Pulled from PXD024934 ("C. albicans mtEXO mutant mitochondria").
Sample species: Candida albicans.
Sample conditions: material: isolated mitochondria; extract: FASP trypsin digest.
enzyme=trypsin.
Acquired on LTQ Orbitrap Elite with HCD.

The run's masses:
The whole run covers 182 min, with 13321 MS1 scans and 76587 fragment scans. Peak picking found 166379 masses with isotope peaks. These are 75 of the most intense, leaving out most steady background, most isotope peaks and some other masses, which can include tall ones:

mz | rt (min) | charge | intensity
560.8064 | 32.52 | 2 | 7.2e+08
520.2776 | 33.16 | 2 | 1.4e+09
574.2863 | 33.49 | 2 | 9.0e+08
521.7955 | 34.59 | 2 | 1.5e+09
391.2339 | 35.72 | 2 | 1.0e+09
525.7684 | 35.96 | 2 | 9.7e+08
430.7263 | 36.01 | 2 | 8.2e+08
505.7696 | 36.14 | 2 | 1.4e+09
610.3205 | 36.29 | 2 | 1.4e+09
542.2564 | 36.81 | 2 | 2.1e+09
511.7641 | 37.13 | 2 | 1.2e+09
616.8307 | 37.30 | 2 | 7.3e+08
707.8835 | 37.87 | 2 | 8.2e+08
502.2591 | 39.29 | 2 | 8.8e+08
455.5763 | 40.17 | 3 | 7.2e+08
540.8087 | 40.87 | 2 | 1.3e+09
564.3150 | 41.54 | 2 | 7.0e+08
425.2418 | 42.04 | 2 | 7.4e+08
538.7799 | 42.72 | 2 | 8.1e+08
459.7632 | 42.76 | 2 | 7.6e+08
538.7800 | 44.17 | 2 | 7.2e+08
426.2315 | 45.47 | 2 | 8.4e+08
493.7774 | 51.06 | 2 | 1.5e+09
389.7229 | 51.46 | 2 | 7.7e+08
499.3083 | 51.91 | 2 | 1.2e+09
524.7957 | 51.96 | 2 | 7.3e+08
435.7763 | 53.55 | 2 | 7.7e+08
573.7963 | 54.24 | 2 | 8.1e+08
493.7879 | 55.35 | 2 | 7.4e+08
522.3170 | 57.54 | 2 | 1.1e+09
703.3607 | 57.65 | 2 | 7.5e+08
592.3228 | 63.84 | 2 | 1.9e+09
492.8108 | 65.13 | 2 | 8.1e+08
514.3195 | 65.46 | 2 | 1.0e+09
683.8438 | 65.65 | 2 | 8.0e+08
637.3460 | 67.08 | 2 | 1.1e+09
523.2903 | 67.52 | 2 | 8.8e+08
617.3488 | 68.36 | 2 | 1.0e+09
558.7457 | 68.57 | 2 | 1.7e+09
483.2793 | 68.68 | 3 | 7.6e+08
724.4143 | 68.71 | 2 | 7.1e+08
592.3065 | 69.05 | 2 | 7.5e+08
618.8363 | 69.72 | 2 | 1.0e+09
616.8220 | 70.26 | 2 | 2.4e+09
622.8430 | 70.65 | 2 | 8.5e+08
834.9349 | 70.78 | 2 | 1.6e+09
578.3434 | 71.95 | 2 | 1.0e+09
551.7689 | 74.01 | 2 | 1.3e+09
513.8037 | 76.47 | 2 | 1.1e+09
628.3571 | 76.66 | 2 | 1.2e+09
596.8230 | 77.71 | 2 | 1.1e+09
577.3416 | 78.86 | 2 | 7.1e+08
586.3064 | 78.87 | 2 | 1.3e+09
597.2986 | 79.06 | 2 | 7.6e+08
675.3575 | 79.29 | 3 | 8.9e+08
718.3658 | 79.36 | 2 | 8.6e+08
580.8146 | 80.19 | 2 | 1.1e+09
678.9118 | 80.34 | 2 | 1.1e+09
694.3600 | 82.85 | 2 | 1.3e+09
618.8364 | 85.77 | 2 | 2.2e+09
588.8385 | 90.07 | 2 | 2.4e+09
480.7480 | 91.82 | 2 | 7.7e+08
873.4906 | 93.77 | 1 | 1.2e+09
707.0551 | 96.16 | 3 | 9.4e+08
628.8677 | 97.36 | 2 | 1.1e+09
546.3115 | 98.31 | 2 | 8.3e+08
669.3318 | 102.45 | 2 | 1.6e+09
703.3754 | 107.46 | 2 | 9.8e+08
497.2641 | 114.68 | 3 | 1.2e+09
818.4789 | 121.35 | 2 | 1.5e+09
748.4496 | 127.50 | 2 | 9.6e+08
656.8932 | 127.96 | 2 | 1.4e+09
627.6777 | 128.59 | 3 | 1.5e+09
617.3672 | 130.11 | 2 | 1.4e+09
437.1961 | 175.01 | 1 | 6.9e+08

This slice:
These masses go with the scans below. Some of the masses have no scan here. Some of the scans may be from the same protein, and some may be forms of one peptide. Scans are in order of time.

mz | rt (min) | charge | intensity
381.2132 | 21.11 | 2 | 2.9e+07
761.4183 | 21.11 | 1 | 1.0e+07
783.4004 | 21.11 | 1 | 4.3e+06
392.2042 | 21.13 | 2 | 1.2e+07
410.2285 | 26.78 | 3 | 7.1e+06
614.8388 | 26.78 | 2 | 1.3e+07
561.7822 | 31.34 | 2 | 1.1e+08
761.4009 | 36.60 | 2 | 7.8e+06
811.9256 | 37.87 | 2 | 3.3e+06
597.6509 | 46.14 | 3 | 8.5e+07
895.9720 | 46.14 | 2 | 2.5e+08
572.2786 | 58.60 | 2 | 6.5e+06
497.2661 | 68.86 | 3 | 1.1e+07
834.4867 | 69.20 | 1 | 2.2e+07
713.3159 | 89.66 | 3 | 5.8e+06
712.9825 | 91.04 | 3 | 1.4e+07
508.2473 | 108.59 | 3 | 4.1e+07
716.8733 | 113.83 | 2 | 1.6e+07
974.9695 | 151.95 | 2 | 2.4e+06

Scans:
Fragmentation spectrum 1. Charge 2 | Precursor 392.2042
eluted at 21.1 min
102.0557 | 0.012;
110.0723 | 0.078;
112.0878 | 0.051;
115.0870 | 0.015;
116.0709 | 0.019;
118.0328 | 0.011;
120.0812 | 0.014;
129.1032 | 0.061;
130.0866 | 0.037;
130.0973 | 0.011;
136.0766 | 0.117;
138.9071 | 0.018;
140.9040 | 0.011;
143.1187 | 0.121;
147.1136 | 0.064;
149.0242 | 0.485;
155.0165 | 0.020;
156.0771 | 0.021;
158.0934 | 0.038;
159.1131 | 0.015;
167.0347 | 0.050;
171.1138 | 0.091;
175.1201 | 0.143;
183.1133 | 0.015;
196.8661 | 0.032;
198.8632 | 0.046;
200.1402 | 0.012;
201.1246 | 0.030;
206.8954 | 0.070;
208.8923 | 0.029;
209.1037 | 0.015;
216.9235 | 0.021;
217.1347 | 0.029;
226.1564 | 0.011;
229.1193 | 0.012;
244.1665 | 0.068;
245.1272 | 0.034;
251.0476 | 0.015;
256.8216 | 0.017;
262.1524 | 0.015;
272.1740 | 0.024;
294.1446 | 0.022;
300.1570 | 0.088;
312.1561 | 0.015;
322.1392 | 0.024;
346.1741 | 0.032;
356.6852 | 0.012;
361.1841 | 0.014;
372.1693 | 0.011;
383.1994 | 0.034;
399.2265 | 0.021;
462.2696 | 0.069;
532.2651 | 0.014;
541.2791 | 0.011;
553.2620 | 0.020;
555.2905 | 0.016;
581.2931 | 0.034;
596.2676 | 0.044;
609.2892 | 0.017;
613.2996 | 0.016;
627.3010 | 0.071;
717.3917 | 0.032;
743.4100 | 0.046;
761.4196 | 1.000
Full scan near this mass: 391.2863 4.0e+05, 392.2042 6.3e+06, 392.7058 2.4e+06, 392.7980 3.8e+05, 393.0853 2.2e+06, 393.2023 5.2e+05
Peak annotations:
112.09: imm(R-NH3)
143.12: a2
158.09: y1-NH3
171.11: b2
175.12: y1
245.13: y2-NH3
262.15: y2
294.14: a3
322.14: b3
346.17: y3-NH3
356.69: y6 2+
383.20: precursor-H2O 2+
462.27: y4
581.29: a6
596.27: y5-NH3
609.29: b6
613.30: y5
Possible sequences: {"AVEVTSR, carrying a sodium ion in place of a proton (+21.982 Da) at an undetermined site": "high, 90%"}
Source protein: Lipid-binding protein (PIL1, A0A1D8PDD1)

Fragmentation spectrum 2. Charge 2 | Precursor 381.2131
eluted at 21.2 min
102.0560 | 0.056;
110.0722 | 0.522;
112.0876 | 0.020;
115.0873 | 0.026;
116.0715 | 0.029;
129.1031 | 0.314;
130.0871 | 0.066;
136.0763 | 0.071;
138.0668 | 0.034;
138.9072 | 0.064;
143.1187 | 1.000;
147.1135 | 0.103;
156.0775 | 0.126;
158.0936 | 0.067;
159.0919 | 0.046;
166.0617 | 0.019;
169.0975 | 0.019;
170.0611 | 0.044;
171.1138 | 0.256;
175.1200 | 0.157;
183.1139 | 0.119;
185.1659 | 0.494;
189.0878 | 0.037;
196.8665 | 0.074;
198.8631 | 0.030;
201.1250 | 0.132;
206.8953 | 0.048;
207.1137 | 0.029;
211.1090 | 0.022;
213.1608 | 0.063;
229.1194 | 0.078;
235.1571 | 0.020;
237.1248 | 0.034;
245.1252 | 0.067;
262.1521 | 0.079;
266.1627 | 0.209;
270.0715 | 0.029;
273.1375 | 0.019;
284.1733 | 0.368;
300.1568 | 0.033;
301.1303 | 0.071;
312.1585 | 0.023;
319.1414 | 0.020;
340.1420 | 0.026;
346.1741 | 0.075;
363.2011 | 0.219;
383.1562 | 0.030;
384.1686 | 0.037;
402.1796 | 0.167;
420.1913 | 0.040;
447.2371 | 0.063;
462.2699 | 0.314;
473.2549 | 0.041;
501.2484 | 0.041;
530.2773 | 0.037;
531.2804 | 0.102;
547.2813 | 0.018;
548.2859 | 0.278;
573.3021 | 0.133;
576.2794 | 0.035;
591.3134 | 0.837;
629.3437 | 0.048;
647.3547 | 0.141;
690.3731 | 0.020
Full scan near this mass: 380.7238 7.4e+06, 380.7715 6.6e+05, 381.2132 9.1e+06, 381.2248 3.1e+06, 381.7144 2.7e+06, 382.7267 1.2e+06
Relative to scan 1, this peptide measures about 21.98 Da lighter. Shared peaks include scan 1's b2, y1, y2 and y4. Moved by the same mass: scan 1's b3 to 300.16, y5 to 591.31.
Peak annotations:
102.06: imm(E)
112.09: imm(R-NH3)
143.12: a2
158.09: y1-NH3
171.11: b2
175.12: y1
183.11: int VT-H2O
189.09: int TS
201.13: int VT
211.11: int VE-H2O
229.12: int VE
245.13: y2-NH3
262.15: y2
300.16: b3
346.17: y3-NH3
363.20: y3
462.27: y4
573.30: y5-H2O
591.31: y5
Possible sequences: {"AVEVTSR": "very high, 99%"}
Source protein: Lipid-binding protein (PIL1, A0A1D8PDD1)

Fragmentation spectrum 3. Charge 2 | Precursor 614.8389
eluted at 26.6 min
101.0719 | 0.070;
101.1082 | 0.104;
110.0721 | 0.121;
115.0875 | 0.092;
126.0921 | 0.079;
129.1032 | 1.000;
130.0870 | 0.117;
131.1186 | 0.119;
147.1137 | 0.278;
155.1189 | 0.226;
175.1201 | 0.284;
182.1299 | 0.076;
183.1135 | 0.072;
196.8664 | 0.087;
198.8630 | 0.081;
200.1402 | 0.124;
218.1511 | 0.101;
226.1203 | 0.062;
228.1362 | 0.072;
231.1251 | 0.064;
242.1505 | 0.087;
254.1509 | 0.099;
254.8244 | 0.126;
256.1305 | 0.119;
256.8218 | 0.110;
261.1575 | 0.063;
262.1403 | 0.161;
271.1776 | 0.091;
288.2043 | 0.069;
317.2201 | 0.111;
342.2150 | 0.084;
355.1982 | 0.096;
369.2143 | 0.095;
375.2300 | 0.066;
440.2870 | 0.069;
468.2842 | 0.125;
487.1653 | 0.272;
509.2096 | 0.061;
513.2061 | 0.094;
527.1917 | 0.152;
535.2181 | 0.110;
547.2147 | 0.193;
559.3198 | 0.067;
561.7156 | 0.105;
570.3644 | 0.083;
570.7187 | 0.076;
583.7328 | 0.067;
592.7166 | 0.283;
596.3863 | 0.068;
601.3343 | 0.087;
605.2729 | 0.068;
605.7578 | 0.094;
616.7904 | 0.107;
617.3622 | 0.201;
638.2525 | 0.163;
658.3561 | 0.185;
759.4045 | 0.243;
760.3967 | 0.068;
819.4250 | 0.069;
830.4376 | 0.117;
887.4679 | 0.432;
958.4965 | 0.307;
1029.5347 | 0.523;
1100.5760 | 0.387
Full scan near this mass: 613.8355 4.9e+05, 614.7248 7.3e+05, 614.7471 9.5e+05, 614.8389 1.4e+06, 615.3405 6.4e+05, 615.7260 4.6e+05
Peak annotations:
101.11: a1
175.12: y1
182.13: b2-H2O
183.11: b2-NH3
200.14: b2
254.15: b3-NH3
256.13: int TGP
271.18: b3
342.22: b4
601.33: y5
658.36: y6
759.40: y7
830.44: y8
887.47: y9
958.50: y10
1029.53: y11
1100.58: y12
Possible sequences: {"KAAAGATGPELSR": "very high, 99%"}
Source protein: Lipid-binding protein (PIL1, A0A1D8PDD1)

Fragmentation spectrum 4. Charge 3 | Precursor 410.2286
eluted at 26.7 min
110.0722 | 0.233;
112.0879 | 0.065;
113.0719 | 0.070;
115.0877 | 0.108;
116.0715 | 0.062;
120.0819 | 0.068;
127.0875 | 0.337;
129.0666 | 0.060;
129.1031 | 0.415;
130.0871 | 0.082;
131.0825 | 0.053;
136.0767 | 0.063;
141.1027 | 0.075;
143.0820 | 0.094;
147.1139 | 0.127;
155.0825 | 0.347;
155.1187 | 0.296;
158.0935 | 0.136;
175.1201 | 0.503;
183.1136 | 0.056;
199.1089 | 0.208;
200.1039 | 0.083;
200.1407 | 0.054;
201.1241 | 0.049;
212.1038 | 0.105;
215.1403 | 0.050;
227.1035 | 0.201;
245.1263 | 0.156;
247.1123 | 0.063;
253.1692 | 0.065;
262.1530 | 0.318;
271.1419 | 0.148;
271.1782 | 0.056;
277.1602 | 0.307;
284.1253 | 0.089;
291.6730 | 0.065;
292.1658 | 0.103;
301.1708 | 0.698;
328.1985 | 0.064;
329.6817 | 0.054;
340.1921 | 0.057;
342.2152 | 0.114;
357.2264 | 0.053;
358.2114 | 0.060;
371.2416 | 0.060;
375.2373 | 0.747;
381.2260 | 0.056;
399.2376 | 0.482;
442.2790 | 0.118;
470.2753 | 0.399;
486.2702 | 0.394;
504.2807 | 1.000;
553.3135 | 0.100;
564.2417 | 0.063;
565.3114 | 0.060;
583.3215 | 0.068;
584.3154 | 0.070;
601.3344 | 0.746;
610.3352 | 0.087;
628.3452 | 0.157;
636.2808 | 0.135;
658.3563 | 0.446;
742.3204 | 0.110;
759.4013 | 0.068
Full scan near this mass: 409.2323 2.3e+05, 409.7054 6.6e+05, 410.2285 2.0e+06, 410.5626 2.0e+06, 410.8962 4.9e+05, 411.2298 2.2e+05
The same neutral mass as scan 3, at another charge and at about the same time. Shared peaks include scan 3's b2, b3, b4, y1, y5, y6 and y7.
Peak annotations:
112.09: imm(R-NH3)
115.09: int AA-CO
127.09: b3-H2O 2+
129.07: int AG
143.08: int AA
155.08: int GP
158.09: y1-NH3
175.12: y1
183.11: b2-NH3
199.11: int PE-CO
200.10: int AAG
200.14: b2
201.12: int LS
227.10: int PE
245.13: y2-NH3
253.17: b3-H2O
262.15: y2
271.14: int AAAG
271.18: b3
277.16: b7-H2O 2+
284.13: int GPE
292.17: y5-H2O 2+
301.17: y5 2+
329.68: y6 2+
342.22: b4
357.23: y3-H2O
358.21: y3-NH3
371.24: a5
375.24: y3
381.23: b5-H2O
399.24: b5
442.28: a6
470.28: b6
486.27: y4-H2O
504.28: y4
553.31: b7-H2O
583.32: y5-H2O
601.33: y5
610.34: b8-H2O
628.35: b8
658.36: y6
759.40: y7
Possible sequences: {"KAAAGATGPELSR": "very high, 99%"}
Source protein: Lipid-binding protein (PIL1, A0A1D8PDD1)

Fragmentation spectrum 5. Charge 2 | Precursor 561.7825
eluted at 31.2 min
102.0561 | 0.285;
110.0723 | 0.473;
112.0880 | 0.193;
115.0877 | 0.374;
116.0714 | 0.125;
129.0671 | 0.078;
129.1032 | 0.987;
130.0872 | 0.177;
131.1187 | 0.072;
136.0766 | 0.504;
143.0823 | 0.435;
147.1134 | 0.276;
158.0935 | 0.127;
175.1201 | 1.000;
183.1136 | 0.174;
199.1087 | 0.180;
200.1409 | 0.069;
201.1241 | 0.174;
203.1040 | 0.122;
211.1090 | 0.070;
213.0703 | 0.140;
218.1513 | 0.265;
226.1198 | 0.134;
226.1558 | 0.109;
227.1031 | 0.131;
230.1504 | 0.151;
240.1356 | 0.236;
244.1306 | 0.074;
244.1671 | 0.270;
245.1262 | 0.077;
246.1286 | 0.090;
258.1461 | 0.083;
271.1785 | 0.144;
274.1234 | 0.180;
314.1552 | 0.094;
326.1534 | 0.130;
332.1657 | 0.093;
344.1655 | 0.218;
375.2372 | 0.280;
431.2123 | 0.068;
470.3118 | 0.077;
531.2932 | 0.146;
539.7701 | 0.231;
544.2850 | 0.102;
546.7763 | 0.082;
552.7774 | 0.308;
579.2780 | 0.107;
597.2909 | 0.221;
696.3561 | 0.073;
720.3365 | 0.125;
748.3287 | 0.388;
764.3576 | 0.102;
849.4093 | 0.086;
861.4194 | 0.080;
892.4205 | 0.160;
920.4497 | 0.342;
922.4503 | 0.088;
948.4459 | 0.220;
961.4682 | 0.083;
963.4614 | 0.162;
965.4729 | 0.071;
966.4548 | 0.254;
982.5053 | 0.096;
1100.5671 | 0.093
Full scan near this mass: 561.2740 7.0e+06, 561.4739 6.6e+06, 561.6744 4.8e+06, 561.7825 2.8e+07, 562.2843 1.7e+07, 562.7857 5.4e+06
Peak annotations: -
Possible sequences: no confident match

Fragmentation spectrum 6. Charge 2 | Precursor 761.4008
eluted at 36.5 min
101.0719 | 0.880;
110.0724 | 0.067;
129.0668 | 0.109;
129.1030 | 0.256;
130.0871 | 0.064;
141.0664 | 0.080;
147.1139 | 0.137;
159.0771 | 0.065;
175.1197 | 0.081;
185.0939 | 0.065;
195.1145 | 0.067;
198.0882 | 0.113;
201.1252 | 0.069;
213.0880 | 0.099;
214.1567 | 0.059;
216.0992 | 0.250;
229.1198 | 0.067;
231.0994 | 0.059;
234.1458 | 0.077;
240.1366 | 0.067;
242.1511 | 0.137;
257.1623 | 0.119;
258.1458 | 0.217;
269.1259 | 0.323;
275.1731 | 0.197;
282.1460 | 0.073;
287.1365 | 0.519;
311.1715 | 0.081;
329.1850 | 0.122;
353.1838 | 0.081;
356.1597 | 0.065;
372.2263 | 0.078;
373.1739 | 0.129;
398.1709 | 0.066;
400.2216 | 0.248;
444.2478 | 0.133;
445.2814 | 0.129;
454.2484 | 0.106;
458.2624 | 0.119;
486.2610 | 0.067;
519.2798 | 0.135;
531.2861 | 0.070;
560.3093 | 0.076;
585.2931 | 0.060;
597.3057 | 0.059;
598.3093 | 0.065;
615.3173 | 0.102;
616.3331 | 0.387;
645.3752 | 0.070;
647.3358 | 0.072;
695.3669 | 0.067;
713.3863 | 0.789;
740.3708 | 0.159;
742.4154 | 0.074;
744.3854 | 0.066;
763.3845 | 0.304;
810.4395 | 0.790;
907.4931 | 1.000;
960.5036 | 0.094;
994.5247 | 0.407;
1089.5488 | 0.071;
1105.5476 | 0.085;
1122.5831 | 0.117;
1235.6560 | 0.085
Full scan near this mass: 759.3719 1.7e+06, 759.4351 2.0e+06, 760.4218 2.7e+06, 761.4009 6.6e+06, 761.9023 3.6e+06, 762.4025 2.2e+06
Peak annotations:
101.07: imm(Q)
129.10: y1-H2O
130.09: y1-NH3
141.07: b2-H2O
147.11: y1
159.08: b2
185.09: int SP
195.11: int PP
198.09: int SQ-H2O
214.16: int QL-CO
216.10: int SQ
242.15: int QL
269.13: b3-H2O
282.15: int SPP
287.14: b3
311.17: int SQL-H2O
329.19: int SQL
372.23: a4
373.17: int PSST
400.22: b4
454.25: y9 2+
519.28: y5
597.31: b6-H2O
615.32: b6
616.33: y6
713.39: y7
810.44: y8
907.49: y9
994.52: y10
1105.55: y11-NH3
1122.58: y11
Possible sequences: {"ASQLQSPPPPPSSTK": "very high, 99%"}
Source protein: Lipid-binding protein (PIL1, A0A1D8PDD1)

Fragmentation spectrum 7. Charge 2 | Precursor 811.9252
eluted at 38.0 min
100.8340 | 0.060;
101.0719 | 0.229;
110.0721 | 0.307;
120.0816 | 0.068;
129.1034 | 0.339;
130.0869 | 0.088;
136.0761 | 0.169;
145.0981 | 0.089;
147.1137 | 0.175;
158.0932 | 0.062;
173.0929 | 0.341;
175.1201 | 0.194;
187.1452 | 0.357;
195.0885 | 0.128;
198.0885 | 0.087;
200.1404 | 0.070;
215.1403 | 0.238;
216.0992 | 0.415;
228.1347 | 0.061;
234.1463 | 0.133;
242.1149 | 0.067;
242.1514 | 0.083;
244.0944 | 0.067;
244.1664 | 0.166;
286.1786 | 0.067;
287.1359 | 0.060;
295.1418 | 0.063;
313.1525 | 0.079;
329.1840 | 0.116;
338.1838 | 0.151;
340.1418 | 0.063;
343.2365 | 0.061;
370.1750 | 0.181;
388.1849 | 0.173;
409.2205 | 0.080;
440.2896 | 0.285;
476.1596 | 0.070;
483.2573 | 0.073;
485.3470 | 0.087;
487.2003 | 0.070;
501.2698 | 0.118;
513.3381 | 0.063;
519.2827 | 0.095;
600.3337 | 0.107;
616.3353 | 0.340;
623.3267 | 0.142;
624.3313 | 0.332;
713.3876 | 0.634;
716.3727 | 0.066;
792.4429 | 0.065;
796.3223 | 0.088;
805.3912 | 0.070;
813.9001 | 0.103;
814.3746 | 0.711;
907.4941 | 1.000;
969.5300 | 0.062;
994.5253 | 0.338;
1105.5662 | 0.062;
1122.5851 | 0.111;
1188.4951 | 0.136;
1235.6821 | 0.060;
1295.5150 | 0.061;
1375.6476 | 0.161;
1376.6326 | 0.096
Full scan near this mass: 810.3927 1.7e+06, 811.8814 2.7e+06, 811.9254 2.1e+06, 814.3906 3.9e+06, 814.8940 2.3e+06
Compared with scan 6, this peptide measures about 101.05 Da heavier. Recurring here: that scan's y1, y5, y6, y7, y9, y10 and y11. Shifted by that mass: that scan's b3 to 388.18 (b4 here), b4 to 501.27 (b5 here).
Peak annotations:
101.07: imm(Q)
129.10: y1-H2O
130.09: y1-NH3
145.10: a2
147.11: y1
173.09: b2
242.11: b3-H2O
287.14: int ASQ
295.14: int QSP-H2O
313.15: int QSP
329.18: int SQL
370.18: b4-H2O
388.18: b4
483.26: b5-H2O
501.27: b5
519.28: y5
616.34: y6
713.39: y7
907.49: y9
994.53: y10
1105.57: y11-NH3
1122.59: y11
Possible sequences: {"TASQLQSPPPPPSSTK": "very high, 99%"}
Source protein: Lipid-binding protein (PIL1, A0A1D8PDD1)

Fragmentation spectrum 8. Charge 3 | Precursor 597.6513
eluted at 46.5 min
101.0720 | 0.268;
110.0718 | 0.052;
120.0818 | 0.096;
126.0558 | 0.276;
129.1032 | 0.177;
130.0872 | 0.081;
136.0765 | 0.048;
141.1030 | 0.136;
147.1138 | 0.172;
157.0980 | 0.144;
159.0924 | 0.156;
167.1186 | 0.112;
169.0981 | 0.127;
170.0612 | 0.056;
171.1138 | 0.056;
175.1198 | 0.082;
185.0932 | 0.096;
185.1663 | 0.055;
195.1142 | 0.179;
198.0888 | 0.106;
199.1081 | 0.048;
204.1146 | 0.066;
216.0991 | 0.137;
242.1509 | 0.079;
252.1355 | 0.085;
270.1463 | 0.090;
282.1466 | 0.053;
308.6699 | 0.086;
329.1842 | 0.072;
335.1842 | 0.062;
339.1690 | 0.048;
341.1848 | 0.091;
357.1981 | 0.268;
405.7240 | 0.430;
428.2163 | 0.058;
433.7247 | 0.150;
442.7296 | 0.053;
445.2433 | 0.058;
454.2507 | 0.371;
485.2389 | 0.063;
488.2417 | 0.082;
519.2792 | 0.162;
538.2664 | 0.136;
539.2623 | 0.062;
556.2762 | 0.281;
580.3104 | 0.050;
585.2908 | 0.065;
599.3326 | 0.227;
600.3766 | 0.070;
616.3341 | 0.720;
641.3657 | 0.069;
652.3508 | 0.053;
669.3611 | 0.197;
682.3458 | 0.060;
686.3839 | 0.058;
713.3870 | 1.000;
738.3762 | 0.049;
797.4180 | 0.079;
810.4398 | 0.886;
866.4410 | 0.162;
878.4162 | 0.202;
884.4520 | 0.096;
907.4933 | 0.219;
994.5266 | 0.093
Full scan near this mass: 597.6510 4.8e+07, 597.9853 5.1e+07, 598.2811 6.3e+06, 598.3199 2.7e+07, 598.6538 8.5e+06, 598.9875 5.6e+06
Compared with scan 7, this peptide measures about 168.10 Da heavier. The peaks in common include scan 7's y1, y5, y6, y7, y9 and y10. Moved by the same mass: scan 7's b2 to 341.18 (b4 here), b4 to 556.28 (b6 here), b5 to 669.36 (b7 here).
Peak annotations:
101.07: imm(Q)
129.10: y1-H2O
130.09: y1-NH3
141.10: a2
147.11: y1
157.10: int SP-CO
167.12: int PP-CO
169.10: b2
171.11: int PT-CO
185.09: int SP
195.11: int PP
198.09: int SQ-H2O
199.11: int PT
216.10: int SQ
242.15: a3
252.14: b3-H2O
270.15: b3
282.15: int SPP
308.67: y6 2+
329.18: int SQL
341.18: b4
357.20: y7 2+
405.72: y8 2+
428.22: b5
445.24: y9-H2O 2+
454.25: y9 2+
485.24: int PTASQ
519.28: y5
538.27: b6-H2O
556.28: b6
616.33: y6
641.37: a7
669.36: b7
713.39: y7
797.42: b8
810.44: y8
866.44: b9-H2O
884.45: b9
907.49: y9
994.53: y10
Possible sequences: {"APTASQLQSPPPPPSSTK": "very high, 99%"}
Source protein: Lipid-binding protein (PIL1, A0A1D8PDD1)

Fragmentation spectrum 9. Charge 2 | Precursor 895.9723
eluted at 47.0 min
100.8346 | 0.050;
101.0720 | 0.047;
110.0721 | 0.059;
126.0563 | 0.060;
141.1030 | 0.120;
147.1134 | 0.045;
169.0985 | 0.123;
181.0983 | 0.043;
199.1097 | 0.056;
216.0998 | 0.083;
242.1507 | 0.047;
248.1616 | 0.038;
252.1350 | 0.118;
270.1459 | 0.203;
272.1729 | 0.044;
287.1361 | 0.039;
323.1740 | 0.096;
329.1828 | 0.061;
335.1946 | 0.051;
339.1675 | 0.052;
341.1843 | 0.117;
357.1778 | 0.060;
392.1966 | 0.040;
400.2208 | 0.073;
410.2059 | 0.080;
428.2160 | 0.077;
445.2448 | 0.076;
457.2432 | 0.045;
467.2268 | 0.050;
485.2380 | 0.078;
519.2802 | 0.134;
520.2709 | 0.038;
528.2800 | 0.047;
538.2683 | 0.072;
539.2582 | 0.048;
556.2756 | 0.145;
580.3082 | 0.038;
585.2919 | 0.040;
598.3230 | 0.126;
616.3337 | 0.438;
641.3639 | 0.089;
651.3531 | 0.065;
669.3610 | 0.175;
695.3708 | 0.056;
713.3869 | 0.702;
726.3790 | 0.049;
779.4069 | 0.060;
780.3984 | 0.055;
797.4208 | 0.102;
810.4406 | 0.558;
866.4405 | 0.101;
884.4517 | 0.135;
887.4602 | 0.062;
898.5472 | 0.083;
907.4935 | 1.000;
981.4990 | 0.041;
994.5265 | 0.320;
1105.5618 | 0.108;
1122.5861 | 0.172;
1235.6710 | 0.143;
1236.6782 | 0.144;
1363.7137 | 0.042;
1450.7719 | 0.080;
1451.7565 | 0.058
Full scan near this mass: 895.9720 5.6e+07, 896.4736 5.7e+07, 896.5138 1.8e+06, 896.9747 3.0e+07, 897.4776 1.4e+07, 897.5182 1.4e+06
Same neutral mass as scan 8, in a different charge state and at about the same time. Shared peaks include scan 8's b9, y1, y5, y6, y7, y8, y9 and y10.
Peak annotations:
101.07: imm(Q)
141.10: a2
147.11: y1
169.10: b2
181.10: int PT-H2O
199.11: int PT
216.10: int SQ
242.15: a3
248.16: y2
252.14: b3-H2O
270.15: b3
287.14: int ASQ
323.17: b4-H2O
329.18: int SQL
335.19: y3
341.18: b4
357.18: int PTAS
400.22: a5
410.21: b5-H2O
428.22: b5
445.24: y9-H2O 2+
457.24: int SQLQ
485.24: int PTASQ
519.28: y5
528.28: a6
538.27: b6-H2O
556.28: b6
598.32: y6-H2O
616.33: y6
641.36: a7
651.35: b7-H2O
669.36: b7
695.37: y7-H2O
713.39: y7
779.41: b8-H2O
780.40: b8-NH3
797.42: b8
810.44: y8
866.44: b9-H2O
884.45: b9
887.46: precursor-NH3 2+
907.49: y9
981.50: b10
994.53: y10
1105.56: y11-NH3
1122.59: y11
1235.67: y12
1236.68: y12 iso1
1450.77: y14
Possible sequences: {"APTASQLQSPPPPPSSTK": "very high, 99%"}
Source protein: Lipid-binding protein (PIL1, A0A1D8PDD1)

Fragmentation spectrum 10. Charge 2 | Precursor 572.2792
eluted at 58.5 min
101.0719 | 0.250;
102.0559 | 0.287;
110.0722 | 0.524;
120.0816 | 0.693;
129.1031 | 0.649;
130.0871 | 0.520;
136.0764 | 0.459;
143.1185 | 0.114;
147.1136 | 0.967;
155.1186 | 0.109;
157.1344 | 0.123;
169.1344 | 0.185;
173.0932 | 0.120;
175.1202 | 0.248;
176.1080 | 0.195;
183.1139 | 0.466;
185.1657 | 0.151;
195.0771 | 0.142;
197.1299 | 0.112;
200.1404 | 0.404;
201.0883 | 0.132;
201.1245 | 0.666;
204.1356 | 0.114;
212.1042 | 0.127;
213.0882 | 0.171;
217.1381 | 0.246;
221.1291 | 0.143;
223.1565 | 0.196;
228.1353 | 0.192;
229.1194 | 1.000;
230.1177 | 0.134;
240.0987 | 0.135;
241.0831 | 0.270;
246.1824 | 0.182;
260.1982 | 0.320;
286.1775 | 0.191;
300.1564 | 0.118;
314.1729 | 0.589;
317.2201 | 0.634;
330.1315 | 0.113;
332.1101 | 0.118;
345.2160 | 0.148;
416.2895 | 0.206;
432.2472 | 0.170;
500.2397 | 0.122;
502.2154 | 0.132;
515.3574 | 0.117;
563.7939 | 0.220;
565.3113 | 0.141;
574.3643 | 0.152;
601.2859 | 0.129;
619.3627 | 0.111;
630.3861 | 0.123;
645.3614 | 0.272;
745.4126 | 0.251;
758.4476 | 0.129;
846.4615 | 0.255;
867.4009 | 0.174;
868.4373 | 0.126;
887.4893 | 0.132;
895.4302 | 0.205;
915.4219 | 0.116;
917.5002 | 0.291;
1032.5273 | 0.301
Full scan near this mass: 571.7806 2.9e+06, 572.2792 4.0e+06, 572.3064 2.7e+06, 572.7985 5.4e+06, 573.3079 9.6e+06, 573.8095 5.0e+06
Peak annotations:
120.08: imm(F)
136.08: imm(Y)
175.12: y1
221.13: a2
565.31: y4
895.43: y7
Possible sequences: {"FTTNDLNYR": "high, 90%"}
Source protein: Uncharacterized protein (FOB64_000518, A0A8H6C4B8)
Likely also present: QEELNVDGIK [z=2] - y1 147.11, y2 260.20, y3 317.22, y4 432.25, y6 645.36, y8 887.49

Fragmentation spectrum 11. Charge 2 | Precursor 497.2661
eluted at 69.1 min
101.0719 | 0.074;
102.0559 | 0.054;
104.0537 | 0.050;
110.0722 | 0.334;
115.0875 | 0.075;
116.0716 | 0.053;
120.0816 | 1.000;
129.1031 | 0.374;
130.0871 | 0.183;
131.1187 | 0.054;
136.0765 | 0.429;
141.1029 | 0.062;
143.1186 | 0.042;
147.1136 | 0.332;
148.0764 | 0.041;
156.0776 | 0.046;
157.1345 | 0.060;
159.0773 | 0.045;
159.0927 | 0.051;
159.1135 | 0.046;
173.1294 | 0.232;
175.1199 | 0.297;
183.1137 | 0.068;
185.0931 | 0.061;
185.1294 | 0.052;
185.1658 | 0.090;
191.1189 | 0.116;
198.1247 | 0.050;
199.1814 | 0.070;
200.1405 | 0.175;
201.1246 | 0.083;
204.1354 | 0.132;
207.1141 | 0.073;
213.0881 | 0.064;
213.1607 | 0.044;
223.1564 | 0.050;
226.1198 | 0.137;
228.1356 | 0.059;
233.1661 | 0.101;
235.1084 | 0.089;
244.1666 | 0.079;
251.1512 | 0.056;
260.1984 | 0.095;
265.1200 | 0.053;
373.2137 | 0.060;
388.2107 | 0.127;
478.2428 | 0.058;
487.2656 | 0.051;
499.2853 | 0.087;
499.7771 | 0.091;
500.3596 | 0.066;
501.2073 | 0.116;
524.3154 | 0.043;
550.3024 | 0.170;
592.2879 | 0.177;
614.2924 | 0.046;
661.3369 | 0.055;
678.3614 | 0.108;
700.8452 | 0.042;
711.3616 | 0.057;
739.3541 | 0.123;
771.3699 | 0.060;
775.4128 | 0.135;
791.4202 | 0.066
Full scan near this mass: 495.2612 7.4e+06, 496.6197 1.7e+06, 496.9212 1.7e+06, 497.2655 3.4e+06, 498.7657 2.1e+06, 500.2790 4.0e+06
Peak annotations:
101.07: imm(Q)
120.08: imm(F)
175.12: y1
191.12: a2
388.21: y6 2+
550.30: y4
661.34: y5-NH3
678.36: y5
775.41: y6
Possible sequences: {"FAPQFIDR": "moderate, 75%"}
Source protein: Uncharacterized protein (FOB64_000518, A0A8H6C4B8), if the peptide is right

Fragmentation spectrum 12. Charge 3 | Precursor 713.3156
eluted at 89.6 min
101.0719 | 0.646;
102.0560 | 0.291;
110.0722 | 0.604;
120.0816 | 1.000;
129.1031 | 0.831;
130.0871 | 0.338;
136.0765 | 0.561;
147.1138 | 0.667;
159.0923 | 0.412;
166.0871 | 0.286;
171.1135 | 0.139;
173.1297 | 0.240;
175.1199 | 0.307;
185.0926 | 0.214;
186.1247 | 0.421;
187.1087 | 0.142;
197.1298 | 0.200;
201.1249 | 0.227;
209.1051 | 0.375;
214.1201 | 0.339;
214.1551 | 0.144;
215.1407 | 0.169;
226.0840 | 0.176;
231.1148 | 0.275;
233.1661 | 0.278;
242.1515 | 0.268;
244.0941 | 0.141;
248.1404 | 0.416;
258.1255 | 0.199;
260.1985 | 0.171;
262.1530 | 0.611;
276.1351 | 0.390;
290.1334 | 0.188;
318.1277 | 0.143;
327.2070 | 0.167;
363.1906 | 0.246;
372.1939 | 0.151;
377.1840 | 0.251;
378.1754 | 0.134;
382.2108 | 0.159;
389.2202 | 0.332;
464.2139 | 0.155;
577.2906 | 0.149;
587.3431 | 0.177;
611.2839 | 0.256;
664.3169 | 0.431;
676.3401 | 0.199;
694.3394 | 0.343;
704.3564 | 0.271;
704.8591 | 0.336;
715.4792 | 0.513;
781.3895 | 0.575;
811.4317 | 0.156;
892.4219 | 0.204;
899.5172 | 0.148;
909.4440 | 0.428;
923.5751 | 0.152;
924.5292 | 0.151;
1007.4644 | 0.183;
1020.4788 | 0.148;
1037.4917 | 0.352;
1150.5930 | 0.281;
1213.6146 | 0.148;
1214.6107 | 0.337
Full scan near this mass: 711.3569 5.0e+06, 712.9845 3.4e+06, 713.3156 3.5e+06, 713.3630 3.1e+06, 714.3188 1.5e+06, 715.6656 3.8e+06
Peak annotations:
101.07: a1
102.06: imm(E)
129.10: y1-H2O
130.09: y1-NH3
147.11: y1
159.09: imm(W)
214.16: a2
242.15: b2
363.19: y3
382.21: b4-H2O
577.29: y5
664.32: y6
892.42: y8
1007.46: y9
Possible sequences: {"QLSAWGEDNEDDISDVTDK at M+1": "high, 90%"}
Source protein: Lipid-binding protein (PIL1, A0A1D8PDD1)

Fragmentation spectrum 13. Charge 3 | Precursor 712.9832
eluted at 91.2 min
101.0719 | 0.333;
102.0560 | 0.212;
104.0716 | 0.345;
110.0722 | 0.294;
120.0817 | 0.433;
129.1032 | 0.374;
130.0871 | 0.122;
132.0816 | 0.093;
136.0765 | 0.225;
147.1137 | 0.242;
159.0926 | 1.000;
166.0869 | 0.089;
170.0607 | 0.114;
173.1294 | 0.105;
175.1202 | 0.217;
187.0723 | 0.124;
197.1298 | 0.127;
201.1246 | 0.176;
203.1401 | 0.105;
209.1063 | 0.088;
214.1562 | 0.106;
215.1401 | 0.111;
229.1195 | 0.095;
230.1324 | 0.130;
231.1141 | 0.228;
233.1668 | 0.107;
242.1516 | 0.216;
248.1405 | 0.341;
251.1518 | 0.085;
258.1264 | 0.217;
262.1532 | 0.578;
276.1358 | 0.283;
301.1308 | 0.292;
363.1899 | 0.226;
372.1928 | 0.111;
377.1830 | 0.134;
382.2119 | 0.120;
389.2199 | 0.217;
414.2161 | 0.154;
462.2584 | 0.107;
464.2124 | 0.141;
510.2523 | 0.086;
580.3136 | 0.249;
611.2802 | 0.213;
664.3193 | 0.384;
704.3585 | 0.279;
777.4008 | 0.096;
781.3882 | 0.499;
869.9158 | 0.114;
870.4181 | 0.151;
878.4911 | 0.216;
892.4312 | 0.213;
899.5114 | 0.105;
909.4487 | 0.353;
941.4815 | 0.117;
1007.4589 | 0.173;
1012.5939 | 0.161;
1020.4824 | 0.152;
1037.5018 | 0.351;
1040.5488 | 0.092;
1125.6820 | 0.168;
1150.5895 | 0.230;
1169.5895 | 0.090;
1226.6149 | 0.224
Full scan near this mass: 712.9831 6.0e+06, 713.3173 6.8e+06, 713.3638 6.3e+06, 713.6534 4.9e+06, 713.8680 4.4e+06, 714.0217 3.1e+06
Peak annotations:
101.07: a1
102.06: imm(E)
129.10: y1-H2O
130.09: y1-NH3
147.11: y1
159.09: imm(W)
214.16: a2
242.15: b2
363.19: y3
382.21: b4-H2O
462.26: y4
664.32: y6
777.40: y7
892.43: y8
1007.46: y9
Possible sequences: {"QLSAWGEDNEDDISDVTDK": "high, 90%"}
Source protein: Lipid-binding protein (PIL1, A0A1D8PDD1)
Likely also present: QFIQQGLFSDSR [z=2] - y1 175.12, y2 262.15, b2 276.14, y3 377.18, b3 389.22, y4 464.21, y5 611.28, y7 781.39, y8 909.45, y9 1037.50, y10 1150.59

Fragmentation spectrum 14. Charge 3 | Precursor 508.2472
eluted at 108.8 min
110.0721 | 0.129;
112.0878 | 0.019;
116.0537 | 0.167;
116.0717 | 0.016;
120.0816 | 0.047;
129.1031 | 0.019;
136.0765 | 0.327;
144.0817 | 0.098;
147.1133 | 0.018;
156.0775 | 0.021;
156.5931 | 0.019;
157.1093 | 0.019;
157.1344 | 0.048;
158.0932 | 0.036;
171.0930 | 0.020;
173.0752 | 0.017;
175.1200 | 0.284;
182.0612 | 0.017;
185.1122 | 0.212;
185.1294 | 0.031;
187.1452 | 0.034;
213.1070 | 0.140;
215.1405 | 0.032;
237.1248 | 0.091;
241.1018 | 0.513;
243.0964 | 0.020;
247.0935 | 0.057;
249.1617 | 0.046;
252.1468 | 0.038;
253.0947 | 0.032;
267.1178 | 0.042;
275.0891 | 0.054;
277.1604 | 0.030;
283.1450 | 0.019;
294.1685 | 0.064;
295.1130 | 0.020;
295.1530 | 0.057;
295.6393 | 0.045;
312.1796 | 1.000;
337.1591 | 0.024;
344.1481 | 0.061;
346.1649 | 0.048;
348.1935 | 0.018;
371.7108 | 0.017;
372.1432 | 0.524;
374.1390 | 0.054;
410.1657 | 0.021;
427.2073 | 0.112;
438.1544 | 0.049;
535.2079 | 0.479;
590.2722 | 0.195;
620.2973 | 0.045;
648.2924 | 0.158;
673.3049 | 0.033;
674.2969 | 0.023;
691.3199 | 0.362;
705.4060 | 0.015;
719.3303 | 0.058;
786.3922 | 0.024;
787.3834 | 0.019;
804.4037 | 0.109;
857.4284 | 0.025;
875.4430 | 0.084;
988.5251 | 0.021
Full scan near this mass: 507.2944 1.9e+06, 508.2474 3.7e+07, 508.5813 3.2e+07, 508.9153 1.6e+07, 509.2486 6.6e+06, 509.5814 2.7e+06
Peak annotations: -
Possible sequences: none found

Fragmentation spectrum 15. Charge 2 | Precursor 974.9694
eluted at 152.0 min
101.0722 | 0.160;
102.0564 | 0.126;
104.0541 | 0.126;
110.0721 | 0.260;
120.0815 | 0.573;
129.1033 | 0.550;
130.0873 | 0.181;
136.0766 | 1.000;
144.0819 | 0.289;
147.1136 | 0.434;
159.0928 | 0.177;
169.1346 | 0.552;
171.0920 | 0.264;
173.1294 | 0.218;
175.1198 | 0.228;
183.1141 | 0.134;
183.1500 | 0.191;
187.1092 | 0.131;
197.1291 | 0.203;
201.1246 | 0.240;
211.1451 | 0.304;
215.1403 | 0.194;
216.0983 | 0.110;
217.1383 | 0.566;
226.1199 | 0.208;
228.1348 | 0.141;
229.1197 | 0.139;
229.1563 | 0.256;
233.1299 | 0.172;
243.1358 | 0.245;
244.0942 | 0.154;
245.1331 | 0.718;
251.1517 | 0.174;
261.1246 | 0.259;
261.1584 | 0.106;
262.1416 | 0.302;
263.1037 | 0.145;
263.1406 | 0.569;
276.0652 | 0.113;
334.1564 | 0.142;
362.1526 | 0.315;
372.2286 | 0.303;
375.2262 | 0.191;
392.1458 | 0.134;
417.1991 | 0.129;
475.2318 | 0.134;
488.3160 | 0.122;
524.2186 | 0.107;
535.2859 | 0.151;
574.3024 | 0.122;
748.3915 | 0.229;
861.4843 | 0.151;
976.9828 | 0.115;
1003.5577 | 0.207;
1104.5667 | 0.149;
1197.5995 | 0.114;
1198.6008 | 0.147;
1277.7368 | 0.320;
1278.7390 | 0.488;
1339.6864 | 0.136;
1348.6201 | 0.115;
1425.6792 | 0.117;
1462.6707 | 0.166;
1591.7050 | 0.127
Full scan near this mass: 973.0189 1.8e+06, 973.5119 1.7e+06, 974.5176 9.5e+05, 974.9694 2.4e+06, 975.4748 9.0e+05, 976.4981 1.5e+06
Peak annotations:
102.06: imm(E)
104.05: imm(M)
129.10: y1-H2O
130.09: y1-NH3
147.11: y1
217.14: a2
245.13: b2
262.14: y2
375.23: y3
488.32: y4
748.39: y6
861.48: y7
1104.57: y9
1348.62: y11
1462.67: y12
1591.71: y13
Possible sequences: {"LMLENDENEIMELIDK": "very high, 99%"}
Source protein: Uncharacterized protein (FOB64_000518, A0A8H6C4B8)

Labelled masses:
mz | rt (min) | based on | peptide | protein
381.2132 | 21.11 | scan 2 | AVEVTSR | PIL1
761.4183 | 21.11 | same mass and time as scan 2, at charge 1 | AVEVTSR | PIL1
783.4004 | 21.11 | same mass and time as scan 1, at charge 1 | AVEVTSR, carrying a sodium ion in place of a proton (+21.982 Da) at an undetermined site | PIL1
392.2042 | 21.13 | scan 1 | AVEVTSR + a sodium ion in place of a proton (+21.982 Da) (site open) | PIL1
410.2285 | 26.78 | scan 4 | KAAAGATGPELSR | PIL1
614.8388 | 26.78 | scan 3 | KAAAGATGPELSR | PIL1
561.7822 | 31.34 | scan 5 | unassigned | -
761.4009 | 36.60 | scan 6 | ASQLQSPPPPPSSTK | PIL1
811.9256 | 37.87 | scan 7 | TASQLQSPPPPPSSTK | PIL1
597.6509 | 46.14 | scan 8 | APTASQLQSPPPPPSSTK | PIL1
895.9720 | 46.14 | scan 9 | APTASQLQSPPPPPSSTK | PIL1
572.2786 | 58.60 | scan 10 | FTTNDLNYR | Uncharacterized protein (A0A8H6C4B8)
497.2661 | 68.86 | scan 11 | FAPQFIDR (uncertain) | Uncharacterized protein (A0A8H6C4B8), if the peptide is right
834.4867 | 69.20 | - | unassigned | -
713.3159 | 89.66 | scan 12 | QLSAWGEDNEDDISDVTDK at M+1 | PIL1
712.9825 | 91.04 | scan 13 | QLSAWGEDNEDDISDVTDK | PIL1
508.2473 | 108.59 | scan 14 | unassigned | -
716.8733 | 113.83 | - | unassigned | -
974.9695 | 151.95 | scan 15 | LMLENDENEIMELIDK | Uncharacterized protein (A0A8H6C4B8)

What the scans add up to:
- Scans 1, 2, 3, 4, 6, 7, 8, 9, 12 and 13: 6 peptides of Lipid-binding protein (PIL1, A0A1D8PDD1). These scans cover residues 12-29, 44-56, 71-77 and 85-103 of its 308 residues.
- Scans 10 and 15: 2 peptides of Uncharacterized protein (FOB64_000518, A0A8H6C4B8). These scans cover residues 193-201 and 411-426 of its 440 residues. Scan 11 may belong here too.